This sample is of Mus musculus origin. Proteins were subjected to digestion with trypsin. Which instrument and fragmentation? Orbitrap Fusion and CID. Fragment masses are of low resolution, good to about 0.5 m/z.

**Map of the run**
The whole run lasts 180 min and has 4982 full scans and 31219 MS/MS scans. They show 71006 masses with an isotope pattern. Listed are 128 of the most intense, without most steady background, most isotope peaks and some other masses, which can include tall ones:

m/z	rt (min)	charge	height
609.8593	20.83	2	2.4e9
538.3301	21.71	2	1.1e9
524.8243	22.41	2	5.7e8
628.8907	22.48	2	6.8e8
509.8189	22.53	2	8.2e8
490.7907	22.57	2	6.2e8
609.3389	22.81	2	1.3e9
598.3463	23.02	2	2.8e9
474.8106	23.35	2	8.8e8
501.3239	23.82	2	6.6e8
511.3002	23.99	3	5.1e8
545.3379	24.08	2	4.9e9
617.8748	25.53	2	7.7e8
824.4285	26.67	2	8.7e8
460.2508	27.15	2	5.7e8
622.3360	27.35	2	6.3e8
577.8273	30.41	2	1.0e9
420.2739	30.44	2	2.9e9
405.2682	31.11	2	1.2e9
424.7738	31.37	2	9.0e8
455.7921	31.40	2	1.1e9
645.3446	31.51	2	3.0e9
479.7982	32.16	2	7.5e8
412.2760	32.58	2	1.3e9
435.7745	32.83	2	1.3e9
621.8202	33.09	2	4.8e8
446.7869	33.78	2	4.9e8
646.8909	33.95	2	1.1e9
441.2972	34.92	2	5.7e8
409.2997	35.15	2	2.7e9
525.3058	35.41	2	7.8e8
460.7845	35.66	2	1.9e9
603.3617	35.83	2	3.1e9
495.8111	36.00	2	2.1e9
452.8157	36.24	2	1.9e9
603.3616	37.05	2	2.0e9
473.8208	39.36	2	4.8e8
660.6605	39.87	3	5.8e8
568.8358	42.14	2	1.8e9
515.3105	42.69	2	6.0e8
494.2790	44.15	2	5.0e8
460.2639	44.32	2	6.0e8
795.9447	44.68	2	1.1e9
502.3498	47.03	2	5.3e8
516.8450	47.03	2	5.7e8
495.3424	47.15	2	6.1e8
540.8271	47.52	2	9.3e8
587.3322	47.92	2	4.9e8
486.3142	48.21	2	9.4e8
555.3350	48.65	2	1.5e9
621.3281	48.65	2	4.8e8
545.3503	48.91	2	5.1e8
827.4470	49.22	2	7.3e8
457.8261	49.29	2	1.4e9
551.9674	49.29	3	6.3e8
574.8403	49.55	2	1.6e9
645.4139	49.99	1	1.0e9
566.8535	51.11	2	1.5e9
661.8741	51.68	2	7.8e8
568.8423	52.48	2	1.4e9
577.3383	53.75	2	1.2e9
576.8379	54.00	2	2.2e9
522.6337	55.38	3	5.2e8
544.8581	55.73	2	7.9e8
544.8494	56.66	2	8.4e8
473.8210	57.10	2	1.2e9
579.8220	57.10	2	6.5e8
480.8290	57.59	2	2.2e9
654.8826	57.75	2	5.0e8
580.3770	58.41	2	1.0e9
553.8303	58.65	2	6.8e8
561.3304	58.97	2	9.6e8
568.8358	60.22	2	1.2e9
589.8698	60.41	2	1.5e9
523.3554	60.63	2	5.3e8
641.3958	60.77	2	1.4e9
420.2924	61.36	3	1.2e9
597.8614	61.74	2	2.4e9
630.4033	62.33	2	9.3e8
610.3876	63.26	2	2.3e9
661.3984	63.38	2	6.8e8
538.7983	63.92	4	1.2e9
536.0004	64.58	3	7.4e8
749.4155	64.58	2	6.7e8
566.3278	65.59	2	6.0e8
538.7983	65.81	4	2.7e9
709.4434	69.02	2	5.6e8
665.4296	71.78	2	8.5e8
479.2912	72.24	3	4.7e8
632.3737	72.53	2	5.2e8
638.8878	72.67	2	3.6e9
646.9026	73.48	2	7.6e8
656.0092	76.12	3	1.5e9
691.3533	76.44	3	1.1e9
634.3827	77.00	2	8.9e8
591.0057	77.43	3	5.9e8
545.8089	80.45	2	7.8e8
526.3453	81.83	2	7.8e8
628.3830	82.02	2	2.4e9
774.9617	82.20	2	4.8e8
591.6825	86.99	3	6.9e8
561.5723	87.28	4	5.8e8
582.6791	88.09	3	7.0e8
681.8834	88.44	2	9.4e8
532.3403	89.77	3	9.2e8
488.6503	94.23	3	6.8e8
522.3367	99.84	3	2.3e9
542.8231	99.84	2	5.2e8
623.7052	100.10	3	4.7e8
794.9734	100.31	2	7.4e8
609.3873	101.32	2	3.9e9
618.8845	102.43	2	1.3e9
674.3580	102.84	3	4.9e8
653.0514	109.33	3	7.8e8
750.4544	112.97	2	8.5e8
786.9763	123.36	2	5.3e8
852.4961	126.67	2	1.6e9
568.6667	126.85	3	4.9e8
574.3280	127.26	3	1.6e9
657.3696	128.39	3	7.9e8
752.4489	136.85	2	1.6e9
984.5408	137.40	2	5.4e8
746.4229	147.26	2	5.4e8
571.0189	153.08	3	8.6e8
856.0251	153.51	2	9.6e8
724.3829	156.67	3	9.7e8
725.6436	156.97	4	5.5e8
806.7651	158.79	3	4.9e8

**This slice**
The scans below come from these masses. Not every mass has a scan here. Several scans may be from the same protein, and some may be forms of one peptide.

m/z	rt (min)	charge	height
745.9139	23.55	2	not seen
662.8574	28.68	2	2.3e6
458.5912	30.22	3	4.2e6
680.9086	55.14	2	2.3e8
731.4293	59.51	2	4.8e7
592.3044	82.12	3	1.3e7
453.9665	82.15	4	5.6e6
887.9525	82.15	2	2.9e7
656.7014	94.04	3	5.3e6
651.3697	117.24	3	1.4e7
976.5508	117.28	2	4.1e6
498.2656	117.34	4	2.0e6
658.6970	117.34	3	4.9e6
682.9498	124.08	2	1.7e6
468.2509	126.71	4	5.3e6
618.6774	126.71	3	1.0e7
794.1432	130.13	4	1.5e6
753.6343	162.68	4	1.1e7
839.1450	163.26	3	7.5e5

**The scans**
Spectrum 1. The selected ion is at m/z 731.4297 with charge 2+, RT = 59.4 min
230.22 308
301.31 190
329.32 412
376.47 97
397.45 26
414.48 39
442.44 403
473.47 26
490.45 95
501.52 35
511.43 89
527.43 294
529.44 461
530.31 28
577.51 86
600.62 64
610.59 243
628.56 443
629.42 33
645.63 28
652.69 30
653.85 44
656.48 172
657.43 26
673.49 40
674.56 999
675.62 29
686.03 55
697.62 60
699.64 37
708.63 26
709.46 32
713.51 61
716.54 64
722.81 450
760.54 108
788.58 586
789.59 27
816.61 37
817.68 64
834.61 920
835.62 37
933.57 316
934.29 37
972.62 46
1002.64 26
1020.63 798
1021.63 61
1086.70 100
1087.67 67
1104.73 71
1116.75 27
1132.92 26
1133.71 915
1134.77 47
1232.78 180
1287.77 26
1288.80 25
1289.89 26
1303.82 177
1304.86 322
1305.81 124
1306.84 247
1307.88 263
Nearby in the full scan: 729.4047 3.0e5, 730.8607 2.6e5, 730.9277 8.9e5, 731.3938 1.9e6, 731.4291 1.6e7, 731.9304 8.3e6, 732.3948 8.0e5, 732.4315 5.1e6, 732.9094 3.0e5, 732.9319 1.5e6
Candidates:
- [TMT6plex]-VLSVC[Carbamidomethyl]PSNK[TMT6plex]: 0.99
Protein: Junction plakoglobin (Jup, Q02257)
Labelled peaks: 301.31 -> a1, 329.32 -> b1, 376.47 -> y1, 414.48 -> a2, 442.44 -> b2, 473.47 -> y2-NH3, 490.45 -> y2, 501.52 -> a3, 511.43 -> b3-H2O, 529.44 -> b3, 530.31 -> b3 isotope, 577.51 -> y3, 600.62 -> a4, 610.59 -> b4-H2O, 628.56 -> b4, 629.42 -> b4 isotope, 656.48 -> y4-H2O, 674.56 -> y4, 675.62 -> y4 isotope, 722.81 -> parent-H2O++, 760.54 -> a5, 788.58 -> b5, 789.59 -> b5 isotope, 816.61 -> y5-H2O, 834.61 -> y5, 835.62 -> y5 isotope, 933.57 -> y6, 972.62 -> b7, 1002.64 -> y7-H2O, 1020.63 -> y7, 1021.63 -> y7 isotope, 1086.70 -> b8, 1087.67 -> b8 isotope, 1116.75 -> y8-NH3, 1133.71 -> y8, 1134.77 -> y8 isotope

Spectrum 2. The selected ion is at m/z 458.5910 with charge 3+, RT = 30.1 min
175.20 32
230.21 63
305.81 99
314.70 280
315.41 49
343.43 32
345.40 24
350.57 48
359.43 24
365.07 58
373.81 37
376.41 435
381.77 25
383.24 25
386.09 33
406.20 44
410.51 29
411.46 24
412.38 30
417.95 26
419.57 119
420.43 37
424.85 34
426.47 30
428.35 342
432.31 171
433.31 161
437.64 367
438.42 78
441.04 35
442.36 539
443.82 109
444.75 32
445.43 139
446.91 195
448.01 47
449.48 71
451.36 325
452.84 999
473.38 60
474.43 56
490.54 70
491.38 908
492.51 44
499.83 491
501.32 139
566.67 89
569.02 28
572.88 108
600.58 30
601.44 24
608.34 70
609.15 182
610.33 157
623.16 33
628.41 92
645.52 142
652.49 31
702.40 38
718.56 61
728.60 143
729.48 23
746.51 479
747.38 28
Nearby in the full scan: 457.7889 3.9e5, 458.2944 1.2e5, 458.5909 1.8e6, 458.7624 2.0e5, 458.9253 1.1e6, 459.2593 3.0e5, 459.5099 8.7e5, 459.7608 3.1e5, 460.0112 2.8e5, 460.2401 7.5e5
Candidates:
- [TMT6plex]-PFGNTHN[Deamidated]K[TMT6plex]: 0.98
Protein: Creatine kinase M-type (Ckm, P07310)
Labelled peaks: 373.81 -> b5++, 376.41 -> y1, 442.36 -> b6++, 452.84 -> parent-H2O+++, 473.38 -> y2-H2O, 491.38 -> y2, 492.51 -> y2 isotope, 499.83 -> b7++, 628.41 -> y3, 645.52 -> b4, 746.51 -> b5, 747.38 -> b5 isotope

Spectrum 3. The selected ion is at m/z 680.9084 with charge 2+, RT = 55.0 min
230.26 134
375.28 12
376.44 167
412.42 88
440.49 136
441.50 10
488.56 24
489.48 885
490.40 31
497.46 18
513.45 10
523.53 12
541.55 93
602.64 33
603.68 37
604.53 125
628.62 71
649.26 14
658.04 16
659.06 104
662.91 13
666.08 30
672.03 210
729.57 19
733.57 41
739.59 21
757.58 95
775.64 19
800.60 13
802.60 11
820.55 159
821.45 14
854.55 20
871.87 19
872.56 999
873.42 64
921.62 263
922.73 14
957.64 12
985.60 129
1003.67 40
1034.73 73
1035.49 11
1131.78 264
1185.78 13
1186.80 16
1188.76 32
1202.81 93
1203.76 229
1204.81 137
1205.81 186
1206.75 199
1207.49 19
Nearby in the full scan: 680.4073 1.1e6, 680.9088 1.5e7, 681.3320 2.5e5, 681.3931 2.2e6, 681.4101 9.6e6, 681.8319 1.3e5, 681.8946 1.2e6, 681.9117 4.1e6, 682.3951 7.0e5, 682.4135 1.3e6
Candidates:
- [TMT6plex]-PITSEDIK[TMT6plex]: 0.99
Protein: ATP-dependent 6-phosphofructokinase, muscle type (Pfkm, P47857)
Labelled peaks: 376.44 -> y1, 412.42 -> a2, 440.49 -> b2, 441.50 -> b2 isotope, 489.48 -> y2, 490.40 -> y2 isotope, 541.55 -> b3, 604.53 -> y3, 628.62 -> b4, 672.03 -> parent-H2O++, 733.57 -> y4, 739.59 -> b5-H2O, 757.58 -> b5, 820.55 -> y5, 821.45 -> y5 isotope, 854.55 -> b6-H2O, 872.56 -> b6, 873.42 -> b6 isotope, 921.62 -> y6, 922.73 -> y6 isotope, 985.60 -> b7, 1034.73 -> y7

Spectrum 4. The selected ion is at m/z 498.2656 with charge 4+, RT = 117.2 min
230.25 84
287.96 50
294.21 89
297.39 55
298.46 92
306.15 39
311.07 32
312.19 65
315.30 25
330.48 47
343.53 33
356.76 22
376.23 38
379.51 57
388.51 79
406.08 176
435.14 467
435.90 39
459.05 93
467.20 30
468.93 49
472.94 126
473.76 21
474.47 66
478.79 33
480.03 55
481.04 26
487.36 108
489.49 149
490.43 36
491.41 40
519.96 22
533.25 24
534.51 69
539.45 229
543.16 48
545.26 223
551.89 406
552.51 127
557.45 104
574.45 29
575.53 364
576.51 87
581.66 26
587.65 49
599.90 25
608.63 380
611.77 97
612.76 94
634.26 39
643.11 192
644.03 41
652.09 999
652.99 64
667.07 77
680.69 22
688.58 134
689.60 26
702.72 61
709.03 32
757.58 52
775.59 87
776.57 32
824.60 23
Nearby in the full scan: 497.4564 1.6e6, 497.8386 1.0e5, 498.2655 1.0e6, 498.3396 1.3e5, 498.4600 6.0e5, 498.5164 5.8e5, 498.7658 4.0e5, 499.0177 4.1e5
Candidates:
- [TMT6plex]-IMTISIGEGYAPNK[TMT6plex] and a calcium ion in place of two protons (+37.947 Da), position not fixed by the fragments: 0.90
Protein: Plakophilin-2 (Pkp2, Q9CQ73)
Labelled peaks: 294.21 -> y3++, 474.47 -> b2, 551.89 -> y8++, 575.53 -> b3, 576.51 -> b3 isotope, 608.63 -> y9++, 643.11 -> y10-H2O++, 652.09 -> y10++, 688.58 -> b4, 689.60 -> b4 isotope, 757.58 -> b5-H2O, 775.59 -> b5, 776.57 -> b5 isotope, 824.60 -> y13++

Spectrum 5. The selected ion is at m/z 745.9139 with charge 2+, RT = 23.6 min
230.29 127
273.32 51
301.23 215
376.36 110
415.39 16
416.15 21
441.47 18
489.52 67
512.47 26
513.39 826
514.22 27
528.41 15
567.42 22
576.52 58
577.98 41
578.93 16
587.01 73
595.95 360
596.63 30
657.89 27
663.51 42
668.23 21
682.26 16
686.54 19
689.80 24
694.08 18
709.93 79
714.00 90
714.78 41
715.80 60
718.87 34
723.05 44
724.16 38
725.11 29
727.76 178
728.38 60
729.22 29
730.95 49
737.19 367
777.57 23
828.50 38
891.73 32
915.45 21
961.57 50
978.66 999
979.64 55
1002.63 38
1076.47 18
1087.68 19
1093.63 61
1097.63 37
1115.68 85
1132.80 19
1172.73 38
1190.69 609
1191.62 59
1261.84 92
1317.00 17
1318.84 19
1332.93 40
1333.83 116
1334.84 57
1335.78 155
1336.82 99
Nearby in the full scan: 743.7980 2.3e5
Candidates:
- [TMT6plex]-APN[Deamidated]SNNSSIK[TMT6plex]: 0.90
- [TMT6plex]-APNSN[Deamidated]NSSIK[TMT6plex]: 0.05
Protein: Mitochondrial inner membrane protein OXA1L (Oxa1l, Q8BGA9)
Labelled peaks, assuming the first: 273.32 -> a1, 301.23 -> b1, 376.36 -> y1, 489.52 -> y2, 513.39 -> b3, 514.22 -> b3 isotope, 576.52 -> y3, 595.95 -> y9++, 663.51 -> y4, 737.19 -> parent-H2O++, 777.57 -> y5, 828.50 -> b6, 891.73 -> y6, 915.45 -> b7, 961.57 -> y7-NH3, 978.66 -> y7, 979.64 -> y7 isotope, 1002.63 -> b8, 1093.63 -> y8, 1097.63 -> b9-H2O, 1115.68 -> b9, 1172.73 -> y9-H2O, 1190.69 -> y9, 1191.62 -> y9 isotope

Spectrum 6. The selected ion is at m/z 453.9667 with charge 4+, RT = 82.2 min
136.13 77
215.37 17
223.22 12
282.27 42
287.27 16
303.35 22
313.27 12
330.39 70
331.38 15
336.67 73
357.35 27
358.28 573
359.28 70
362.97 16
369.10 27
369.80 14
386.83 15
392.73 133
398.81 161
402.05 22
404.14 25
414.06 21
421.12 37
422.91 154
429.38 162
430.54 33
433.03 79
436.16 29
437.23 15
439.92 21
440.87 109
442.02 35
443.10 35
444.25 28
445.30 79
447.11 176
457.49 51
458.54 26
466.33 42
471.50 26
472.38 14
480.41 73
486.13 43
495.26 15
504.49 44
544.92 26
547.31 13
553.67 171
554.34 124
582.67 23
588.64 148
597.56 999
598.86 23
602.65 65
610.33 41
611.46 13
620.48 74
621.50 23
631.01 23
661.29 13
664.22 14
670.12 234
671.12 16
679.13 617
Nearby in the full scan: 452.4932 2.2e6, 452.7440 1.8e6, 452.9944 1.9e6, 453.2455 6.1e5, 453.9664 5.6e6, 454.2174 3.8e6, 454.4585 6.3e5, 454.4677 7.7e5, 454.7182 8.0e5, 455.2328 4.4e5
Candidates:
- [TMT6plex]-GAVYSFDPVGSYQR, carrying a calcium ion in place of two protons (+37.947 Da) at an undetermined site: 0.90
Protein: Proteasome subunit beta type-1 (Psmb1, O09061)
Labelled peaks: 136.13 -> immonium Y, 303.35 -> y2, 330.39 -> a2, 358.28 -> b2, 359.28 -> b2 isotope, 429.38 -> a3, 457.49 -> b3, 466.33 -> y3, 480.41 -> y8++, 553.67 -> y9++ or y4, 588.64 -> y10-H2O++, 597.56 -> y10++, 610.33 -> y5, 611.46 -> y5 isotope, 620.48 -> b4, 621.50 -> b4 isotope, 670.12 -> y11-H2O++, 679.13 -> y11++

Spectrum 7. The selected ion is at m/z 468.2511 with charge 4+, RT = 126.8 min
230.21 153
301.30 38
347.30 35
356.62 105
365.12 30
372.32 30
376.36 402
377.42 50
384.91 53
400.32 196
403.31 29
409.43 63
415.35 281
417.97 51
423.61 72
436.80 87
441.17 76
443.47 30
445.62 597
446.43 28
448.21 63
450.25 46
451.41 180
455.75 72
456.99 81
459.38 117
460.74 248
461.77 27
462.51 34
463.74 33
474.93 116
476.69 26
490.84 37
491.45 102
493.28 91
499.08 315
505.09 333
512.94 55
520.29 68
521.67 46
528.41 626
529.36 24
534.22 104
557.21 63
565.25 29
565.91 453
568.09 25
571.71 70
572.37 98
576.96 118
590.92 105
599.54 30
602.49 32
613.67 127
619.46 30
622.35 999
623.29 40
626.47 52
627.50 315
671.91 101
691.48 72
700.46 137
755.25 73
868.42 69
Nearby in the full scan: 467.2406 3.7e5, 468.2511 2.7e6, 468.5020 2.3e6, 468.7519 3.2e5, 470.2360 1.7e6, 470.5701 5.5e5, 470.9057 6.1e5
Candidates:
- [TMT6plex]-VAAGVLC[Carbamidomethyl]ELAQDK[TMT6plex] plus a calcium ion in place of two protons (+37.947 Da), site not determined: 0.90
Protein: Junction plakoglobin (Jup, Q02257) (or a close relative)
Labelled peaks: 301.30 -> a1, 372.32 -> a2, 376.36 -> y1, 377.42 -> y1 isotope, 400.32 -> b2, 443.47 -> a3, 491.45 -> y2, 528.41 -> b4, 529.36 -> b4 isotope, 534.22 -> b8++, 565.91 -> y7++, 590.92 -> b9++, 619.46 -> y3, 622.35 -> y8++, 626.47 -> b10++, 627.50 -> b5, 671.91 -> y9++, 700.46 -> y10++

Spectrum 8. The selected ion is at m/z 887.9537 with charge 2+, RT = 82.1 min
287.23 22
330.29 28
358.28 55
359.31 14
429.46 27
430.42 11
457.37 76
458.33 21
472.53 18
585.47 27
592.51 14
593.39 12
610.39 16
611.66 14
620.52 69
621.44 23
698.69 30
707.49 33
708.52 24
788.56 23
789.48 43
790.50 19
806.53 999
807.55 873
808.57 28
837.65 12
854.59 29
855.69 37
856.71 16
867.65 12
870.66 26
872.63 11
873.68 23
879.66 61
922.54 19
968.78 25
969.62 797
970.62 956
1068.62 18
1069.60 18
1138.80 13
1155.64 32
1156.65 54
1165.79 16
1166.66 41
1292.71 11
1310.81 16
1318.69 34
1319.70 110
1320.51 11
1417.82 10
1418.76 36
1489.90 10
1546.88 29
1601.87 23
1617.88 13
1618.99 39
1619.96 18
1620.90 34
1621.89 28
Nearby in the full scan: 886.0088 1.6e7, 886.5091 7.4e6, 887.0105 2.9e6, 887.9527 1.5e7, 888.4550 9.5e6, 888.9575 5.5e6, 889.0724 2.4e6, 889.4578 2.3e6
Compared with scan 6, the neutral mass is about 37.94 Da lighter. Shared peaks include scan 6's b2, b3, b4 and y5.
Candidates:
- [TMT6plex]-GAVYSFDPVGSYQR: 0.99
Protein: Proteasome subunit beta type-1 (Psmb1, O09061)
Labelled peaks: 287.23 -> b1, 330.29 -> a2, 358.28 -> b2, 359.31 -> b2 isotope, 429.46 -> a3, 457.37 -> b3, 458.33 -> b3 isotope, 610.39 -> y5, 620.52 -> b4, 621.44 -> b4 isotope, 707.49 -> b5, 788.56 -> y7-H2O, 789.48 -> y7-NH3, 790.50 -> y7-NH3 isotope, 806.53 -> y7, 854.59 -> b6, 969.62 -> b7, 1155.64 -> y10, 1318.69 -> y11

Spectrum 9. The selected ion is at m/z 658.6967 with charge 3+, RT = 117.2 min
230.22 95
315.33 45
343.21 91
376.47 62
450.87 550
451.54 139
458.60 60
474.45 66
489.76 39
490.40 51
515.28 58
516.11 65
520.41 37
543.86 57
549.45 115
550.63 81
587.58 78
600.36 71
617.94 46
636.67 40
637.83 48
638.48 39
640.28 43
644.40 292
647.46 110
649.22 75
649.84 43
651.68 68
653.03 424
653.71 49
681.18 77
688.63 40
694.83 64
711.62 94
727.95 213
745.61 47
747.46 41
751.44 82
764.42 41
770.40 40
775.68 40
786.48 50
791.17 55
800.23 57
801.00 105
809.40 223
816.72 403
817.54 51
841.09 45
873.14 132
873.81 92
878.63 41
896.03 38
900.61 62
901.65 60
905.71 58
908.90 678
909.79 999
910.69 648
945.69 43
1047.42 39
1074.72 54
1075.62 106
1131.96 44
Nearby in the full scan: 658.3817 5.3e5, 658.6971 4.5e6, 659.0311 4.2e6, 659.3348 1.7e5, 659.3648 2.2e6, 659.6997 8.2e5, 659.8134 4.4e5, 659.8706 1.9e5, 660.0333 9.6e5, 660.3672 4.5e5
Candidates: unidentified

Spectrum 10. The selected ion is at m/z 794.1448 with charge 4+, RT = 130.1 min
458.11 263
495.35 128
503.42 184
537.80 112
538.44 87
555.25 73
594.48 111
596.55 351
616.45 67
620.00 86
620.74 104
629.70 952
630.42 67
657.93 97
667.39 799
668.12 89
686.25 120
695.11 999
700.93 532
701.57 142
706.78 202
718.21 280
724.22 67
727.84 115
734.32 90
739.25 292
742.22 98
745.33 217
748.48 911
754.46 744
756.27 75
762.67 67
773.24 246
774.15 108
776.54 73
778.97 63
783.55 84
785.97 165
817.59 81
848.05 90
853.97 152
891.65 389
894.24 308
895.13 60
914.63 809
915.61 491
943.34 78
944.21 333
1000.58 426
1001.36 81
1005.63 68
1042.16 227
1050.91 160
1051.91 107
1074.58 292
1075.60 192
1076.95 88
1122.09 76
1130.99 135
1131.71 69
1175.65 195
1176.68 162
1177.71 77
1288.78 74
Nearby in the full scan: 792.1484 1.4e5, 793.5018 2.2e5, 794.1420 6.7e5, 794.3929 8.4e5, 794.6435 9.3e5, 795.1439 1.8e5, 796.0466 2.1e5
Candidates:
- [TMT6plex]-AGHPFM[Oxidation]WN[Deamidated]EHLGYVLTC[Carbamidomethyl]PSNLGTGLR: 0.80
Protein: Creatine kinase M-type (Ckm, P07310), if the peptide is right
Labelled peaks: 458.11 -> y9++, 495.35 -> b3, 503.42 -> y5, 537.80 -> y10++, 594.48 -> b8++, 596.55 -> b13+++, 616.45 -> y6, 629.70 -> b14+++, 667.39 -> b15+++, 700.93 -> b16+++, 701.57 -> y19+++, 754.46 -> b17+++, 817.59 -> y8, 894.24 -> b13++, 914.63 -> y9, 915.61 -> y9 isotope, 1050.91 -> b16++, 1074.58 -> y10, 1075.60 -> y10 isotope, 1130.99 -> b17++, 1175.65 -> y11, 1176.68 -> y11 isotope, 1288.78 -> y12

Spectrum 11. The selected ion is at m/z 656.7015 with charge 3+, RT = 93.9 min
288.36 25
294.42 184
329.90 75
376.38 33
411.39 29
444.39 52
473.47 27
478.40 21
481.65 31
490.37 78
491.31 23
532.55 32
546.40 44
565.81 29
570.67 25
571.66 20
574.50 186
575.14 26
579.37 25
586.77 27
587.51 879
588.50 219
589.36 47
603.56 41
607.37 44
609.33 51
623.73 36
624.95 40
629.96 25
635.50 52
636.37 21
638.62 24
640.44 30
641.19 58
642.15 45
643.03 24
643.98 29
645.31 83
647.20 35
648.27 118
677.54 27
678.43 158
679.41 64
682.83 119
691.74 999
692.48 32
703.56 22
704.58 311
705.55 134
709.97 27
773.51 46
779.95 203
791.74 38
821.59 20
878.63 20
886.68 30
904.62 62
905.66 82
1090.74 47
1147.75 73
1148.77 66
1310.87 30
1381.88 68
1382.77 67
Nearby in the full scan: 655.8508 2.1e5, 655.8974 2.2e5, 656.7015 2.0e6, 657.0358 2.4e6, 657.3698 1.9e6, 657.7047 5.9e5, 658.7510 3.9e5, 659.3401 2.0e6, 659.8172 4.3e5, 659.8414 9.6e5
Candidates:
- [TMT6plex]-IM[Oxidation]TISIGEGYAPNK[TMT6plex]: 0.99
Protein: Plakophilin-2 (Pkp2, Q9CQ73)
Labelled peaks: 294.42 -> y3++, 329.90 -> y4++, 376.38 -> y1, 411.39 -> y5++, 574.50 -> b9++, 587.51 -> y3, 588.50 -> y3 isotope, 682.83 -> b11-H2O++ or b11-NH3++, 691.74 -> b11++, 704.58 -> b4, 705.55 -> b4 isotope, 773.51 -> b5-H2O, 821.59 -> y5, 878.63 -> y6, 886.68 -> b6-H2O, 904.62 -> b6, 1090.74 -> b8, 1147.75 -> b9, 1148.77 -> b9 isotope, 1310.87 -> b10, 1381.88 -> b11, 1382.77 -> b11 isotope

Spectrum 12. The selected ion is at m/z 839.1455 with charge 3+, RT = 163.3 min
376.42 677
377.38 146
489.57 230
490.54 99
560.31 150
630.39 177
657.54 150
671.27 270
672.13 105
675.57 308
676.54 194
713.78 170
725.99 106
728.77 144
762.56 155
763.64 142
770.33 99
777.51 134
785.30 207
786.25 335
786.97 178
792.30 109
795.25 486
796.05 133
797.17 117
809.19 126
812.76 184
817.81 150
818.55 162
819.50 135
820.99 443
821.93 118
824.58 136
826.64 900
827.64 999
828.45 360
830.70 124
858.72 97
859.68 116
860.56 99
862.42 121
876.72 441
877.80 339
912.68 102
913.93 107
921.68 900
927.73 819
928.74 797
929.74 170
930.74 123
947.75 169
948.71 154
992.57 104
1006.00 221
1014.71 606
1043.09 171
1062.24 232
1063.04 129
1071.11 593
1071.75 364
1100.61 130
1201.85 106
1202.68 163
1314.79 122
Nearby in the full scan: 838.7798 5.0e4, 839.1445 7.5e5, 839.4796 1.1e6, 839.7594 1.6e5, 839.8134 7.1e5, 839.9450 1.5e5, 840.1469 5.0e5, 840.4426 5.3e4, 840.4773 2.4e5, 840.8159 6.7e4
Candidates:
- [TMT6plex]-SLILAVTPANMDLANSDALK[TMT6plex]: 0.99
Protein: Dynamin-2 (Dnm2, P39054)
Labelled peaks: 376.42 -> y1, 377.38 -> y1 isotope, 489.57 -> y2, 490.54 -> y2 isotope, 657.54 -> y4-H2O, 671.27 -> b11++, 675.57 -> y4, 728.77 -> b12++, 762.56 -> y5, 785.30 -> b13++, 795.25 -> y13++, 826.64 -> b6, 876.72 -> y6, 927.73 -> b7, 947.75 -> y7

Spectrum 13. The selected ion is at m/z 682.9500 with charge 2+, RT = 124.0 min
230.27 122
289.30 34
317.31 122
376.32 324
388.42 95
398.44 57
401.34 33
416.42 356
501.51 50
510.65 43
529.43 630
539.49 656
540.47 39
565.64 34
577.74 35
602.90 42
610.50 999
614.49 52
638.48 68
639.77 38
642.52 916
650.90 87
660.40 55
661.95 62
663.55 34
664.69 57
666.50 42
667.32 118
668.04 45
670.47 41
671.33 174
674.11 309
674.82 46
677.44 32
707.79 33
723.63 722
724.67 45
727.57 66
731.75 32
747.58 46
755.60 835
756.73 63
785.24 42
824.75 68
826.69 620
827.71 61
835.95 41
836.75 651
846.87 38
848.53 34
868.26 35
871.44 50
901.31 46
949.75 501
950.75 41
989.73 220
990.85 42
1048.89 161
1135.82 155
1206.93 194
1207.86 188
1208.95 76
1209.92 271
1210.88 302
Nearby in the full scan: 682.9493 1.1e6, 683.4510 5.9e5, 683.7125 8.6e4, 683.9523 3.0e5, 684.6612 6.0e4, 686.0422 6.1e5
Candidates:
- [TMT6plex]-SVLLLAYK[TMT6plex]: 0.99
Protein: DNA damage-binding protein 1 (Ddb1, Q3U1J4)
Labelled peaks: 289.30 -> a1, 317.31 -> b1, 376.32 -> y1, 388.42 -> a2, 398.44 -> b2-H2O, 416.42 -> b2, 501.51 -> a3, 529.43 -> b3, 539.49 -> y2, 540.47 -> y2 isotope, 610.50 -> y3, 642.52 -> b4, 674.11 -> parent-H2O++, 723.63 -> y4, 724.67 -> y4 isotope, 755.60 -> b5, 756.73 -> b5 isotope, 826.69 -> b6, 827.71 -> b6 isotope, 836.75 -> y5, 949.75 -> y6, 950.75 -> y6 isotope, 989.73 -> b7, 990.85 -> b7 isotope, 1048.89 -> y7

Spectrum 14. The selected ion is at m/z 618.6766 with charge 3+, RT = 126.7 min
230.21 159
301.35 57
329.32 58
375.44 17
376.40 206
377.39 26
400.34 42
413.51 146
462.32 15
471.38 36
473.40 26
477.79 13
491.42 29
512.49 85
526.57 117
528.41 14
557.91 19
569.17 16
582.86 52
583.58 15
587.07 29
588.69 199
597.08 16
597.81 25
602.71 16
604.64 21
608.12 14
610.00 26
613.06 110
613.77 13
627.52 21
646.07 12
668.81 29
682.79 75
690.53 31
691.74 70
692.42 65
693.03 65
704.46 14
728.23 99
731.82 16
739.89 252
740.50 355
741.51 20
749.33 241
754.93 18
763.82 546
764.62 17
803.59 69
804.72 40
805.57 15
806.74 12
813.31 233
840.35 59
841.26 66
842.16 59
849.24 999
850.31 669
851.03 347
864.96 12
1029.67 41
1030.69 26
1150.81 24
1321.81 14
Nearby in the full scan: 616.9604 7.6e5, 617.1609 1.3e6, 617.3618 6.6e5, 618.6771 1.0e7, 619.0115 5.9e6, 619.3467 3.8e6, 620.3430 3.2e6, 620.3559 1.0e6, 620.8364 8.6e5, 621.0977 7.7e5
Against scan 7, this peptide measures about 15.97 Da lighter. Recurring here: that scan's b2, b5, y1 and y2. Shifted by that mass, divided by the ion's charge: scan 7's b8++ to 526.57, b9++ to 582.86, y10++ to 692.42.
Candidates:
- [TMT6plex]-VAAGVLC[Carbamidomethyl]ELAQDK[TMT6plex], carrying a sodium ion in place of a proton (+21.982 Da) at an undetermined site: 0.90
Protein: Junction plakoglobin (Jup, Q02257) (or a close relative)
Labelled peaks: 301.35 -> a1, 329.32 -> b1, 376.40 -> y1, 377.39 -> y1 isotope, 400.34 -> b2, 471.38 -> b3, 473.40 -> y2-H2O, 491.42 -> y2, 526.57 -> b8++, 582.86 -> b9++, 613.06 -> parent-H2O+++, 627.52 -> b5, 690.53 -> y4, 692.42 -> y10++, 728.23 -> y11++, 739.89 -> b12++, 763.82 -> y12++, 803.59 -> y5, 804.72 -> y5 isotope

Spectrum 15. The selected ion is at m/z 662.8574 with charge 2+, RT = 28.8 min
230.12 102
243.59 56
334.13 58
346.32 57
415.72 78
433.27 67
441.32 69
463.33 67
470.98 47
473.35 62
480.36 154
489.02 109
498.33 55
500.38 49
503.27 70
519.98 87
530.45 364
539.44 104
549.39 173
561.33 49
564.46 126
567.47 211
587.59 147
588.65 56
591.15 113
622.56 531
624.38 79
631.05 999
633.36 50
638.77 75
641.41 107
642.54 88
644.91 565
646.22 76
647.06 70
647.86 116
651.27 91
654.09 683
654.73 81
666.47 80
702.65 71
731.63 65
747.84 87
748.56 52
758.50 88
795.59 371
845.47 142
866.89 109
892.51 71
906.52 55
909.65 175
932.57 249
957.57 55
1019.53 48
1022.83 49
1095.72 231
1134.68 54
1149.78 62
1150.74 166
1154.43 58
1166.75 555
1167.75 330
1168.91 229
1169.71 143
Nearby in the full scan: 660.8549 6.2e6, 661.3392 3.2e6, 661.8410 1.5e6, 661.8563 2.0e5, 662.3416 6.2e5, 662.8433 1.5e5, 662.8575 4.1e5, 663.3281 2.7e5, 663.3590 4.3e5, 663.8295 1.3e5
Candidates:
- [TMT6plex]-YSSVENIQR: 0.99
Protein: Junction plakoglobin (Jup, Q02257)
Labelled peaks: 463.33 -> b2-NH3, 480.36 -> b2, 530.45 -> y4, 539.44 -> a3, 549.39 -> b3-H2O, 567.47 -> b3, 641.41 -> y5-H2O, 654.09 -> parent-H2O++, 666.47 -> b4, 758.50 -> y6, 795.59 -> b5, 845.47 -> y7, 892.51 -> b6-NH3, 909.65 -> b6, 932.57 -> y8, 1150.74 -> b8

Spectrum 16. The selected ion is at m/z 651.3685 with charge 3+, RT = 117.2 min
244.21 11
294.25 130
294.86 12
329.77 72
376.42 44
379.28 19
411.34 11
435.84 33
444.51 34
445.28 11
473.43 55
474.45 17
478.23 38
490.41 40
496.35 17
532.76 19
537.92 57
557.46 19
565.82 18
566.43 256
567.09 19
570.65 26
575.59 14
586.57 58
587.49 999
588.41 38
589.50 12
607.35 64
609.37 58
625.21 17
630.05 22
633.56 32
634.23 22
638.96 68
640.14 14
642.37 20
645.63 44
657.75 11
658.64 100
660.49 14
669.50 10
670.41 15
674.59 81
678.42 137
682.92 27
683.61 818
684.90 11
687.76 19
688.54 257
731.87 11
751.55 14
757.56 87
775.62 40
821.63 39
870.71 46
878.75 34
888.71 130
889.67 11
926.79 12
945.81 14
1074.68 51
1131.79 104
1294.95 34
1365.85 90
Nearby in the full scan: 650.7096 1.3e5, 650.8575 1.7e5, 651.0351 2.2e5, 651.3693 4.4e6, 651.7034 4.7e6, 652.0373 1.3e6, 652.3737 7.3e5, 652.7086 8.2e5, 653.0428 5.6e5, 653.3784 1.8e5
Relative to scan 11, this peptide measures about 16.00 Da lighter. Recurring here: that scan's y1, y3, y3++, y4++, y5 and y6. Moved by the same mass, divided by the ion's charge: scan 11's b4 to 688.54, b6 to 888.71, b8 to 1074.68, b9 to 1131.79, b9++ to 566.43.
Candidates:
- [TMT6plex]-IMTISIGEGYAPNK[TMT6plex]: 0.99
Protein: Plakophilin-2 (Pkp2, Q9CQ73)
Labelled peaks: 294.25 -> y3++, 329.77 -> y4++, 376.42 -> y1, 490.41 -> y2, 537.92 -> b8++, 566.43 -> b9++, 587.49 -> y3, 588.41 -> y3 isotope, 638.96 -> b10-H2O++, 645.63 -> parent-H2O+++, 658.64 -> y4, 674.59 -> b11-H2O++, 683.61 -> b11++, 688.54 -> b4, 757.56 -> b5-H2O, 775.62 -> b5, 821.63 -> y5, 870.71 -> b6-H2O, 878.75 -> y6, 888.71 -> b6, 889.67 -> b6 isotope, 1074.68 -> b8, 1131.79 -> b9, 1294.95 -> b10, 1365.85 -> b11

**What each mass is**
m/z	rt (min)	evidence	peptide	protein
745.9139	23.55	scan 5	[TMT6plex]-APN[Deamidated]SNNSSIK[TMT6plex] (site uncertain)	Oxa1l
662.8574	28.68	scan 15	[TMT6plex]-YSSVENIQR	Jup
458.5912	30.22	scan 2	[TMT6plex]-PFGNTHN[Deamidated]K[TMT6plex]	Ckm
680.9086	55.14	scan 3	[TMT6plex]-PITSEDIK[TMT6plex]	Pfkm
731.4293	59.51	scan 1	[TMT6plex]-VLSVC[Carbamidomethyl]PSNK[TMT6plex]	Jup
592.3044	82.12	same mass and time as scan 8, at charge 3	[TMT6plex]-GAVYSFDPVGSYQR	Psmb1
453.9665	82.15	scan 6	[TMT6plex]-GAVYSFDPVGSYQR, carrying a calcium ion in place of two protons (+37.947 Da) at an undetermined site	Psmb1
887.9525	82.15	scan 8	[TMT6plex]-GAVYSFDPVGSYQR	Psmb1
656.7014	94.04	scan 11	[TMT6plex]-IM[Oxidation]TISIGEGYAPNK[TMT6plex]	Pkp2
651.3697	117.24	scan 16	[TMT6plex]-IMTISIGEGYAPNK[TMT6plex]	Pkp2
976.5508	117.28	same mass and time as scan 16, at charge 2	[TMT6plex]-IMTISIGEGYAPNK[TMT6plex]	Pkp2
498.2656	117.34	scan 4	[TMT6plex]-IMTISIGEGYAPNK[TMT6plex], carrying a calcium ion in place of two protons (+37.947 Da) at an undetermined site	Pkp2
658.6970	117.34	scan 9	no label	-
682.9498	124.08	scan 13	[TMT6plex]-SVLLLAYK[TMT6plex]	Ddb1
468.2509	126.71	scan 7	[TMT6plex]-VAAGVLC[Carbamidomethyl]ELAQDK[TMT6plex] with a calcium ion in place of two protons (+37.947 Da); the site is not settled	Jup (or a close relative)
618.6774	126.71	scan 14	[TMT6plex]-VAAGVLC[Carbamidomethyl]ELAQDK[TMT6plex] + a sodium ion in place of a proton (+21.982 Da) (site open)	Jup (or a close relative)
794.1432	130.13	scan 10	[TMT6plex]-AGHPFM[Oxidation]WN[Deamidated]EHLGYVLTC[Carbamidomethyl]PSNLGTGLR (uncertain)	Ckm, if the peptide is right
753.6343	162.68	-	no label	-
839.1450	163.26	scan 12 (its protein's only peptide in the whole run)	[TMT6plex]-SLILAVTPANMDLANSDALK[TMT6plex]	Dnm2 (rests on one peptide)

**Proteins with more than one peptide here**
- Scans 1, 7, 14 and 15: 3 peptides of Junction plakoglobin (Jup, Q02257). These scans cover residues 337-345 and 594-615 of its 745 residues. 1 of the peptides could also come from a close relative.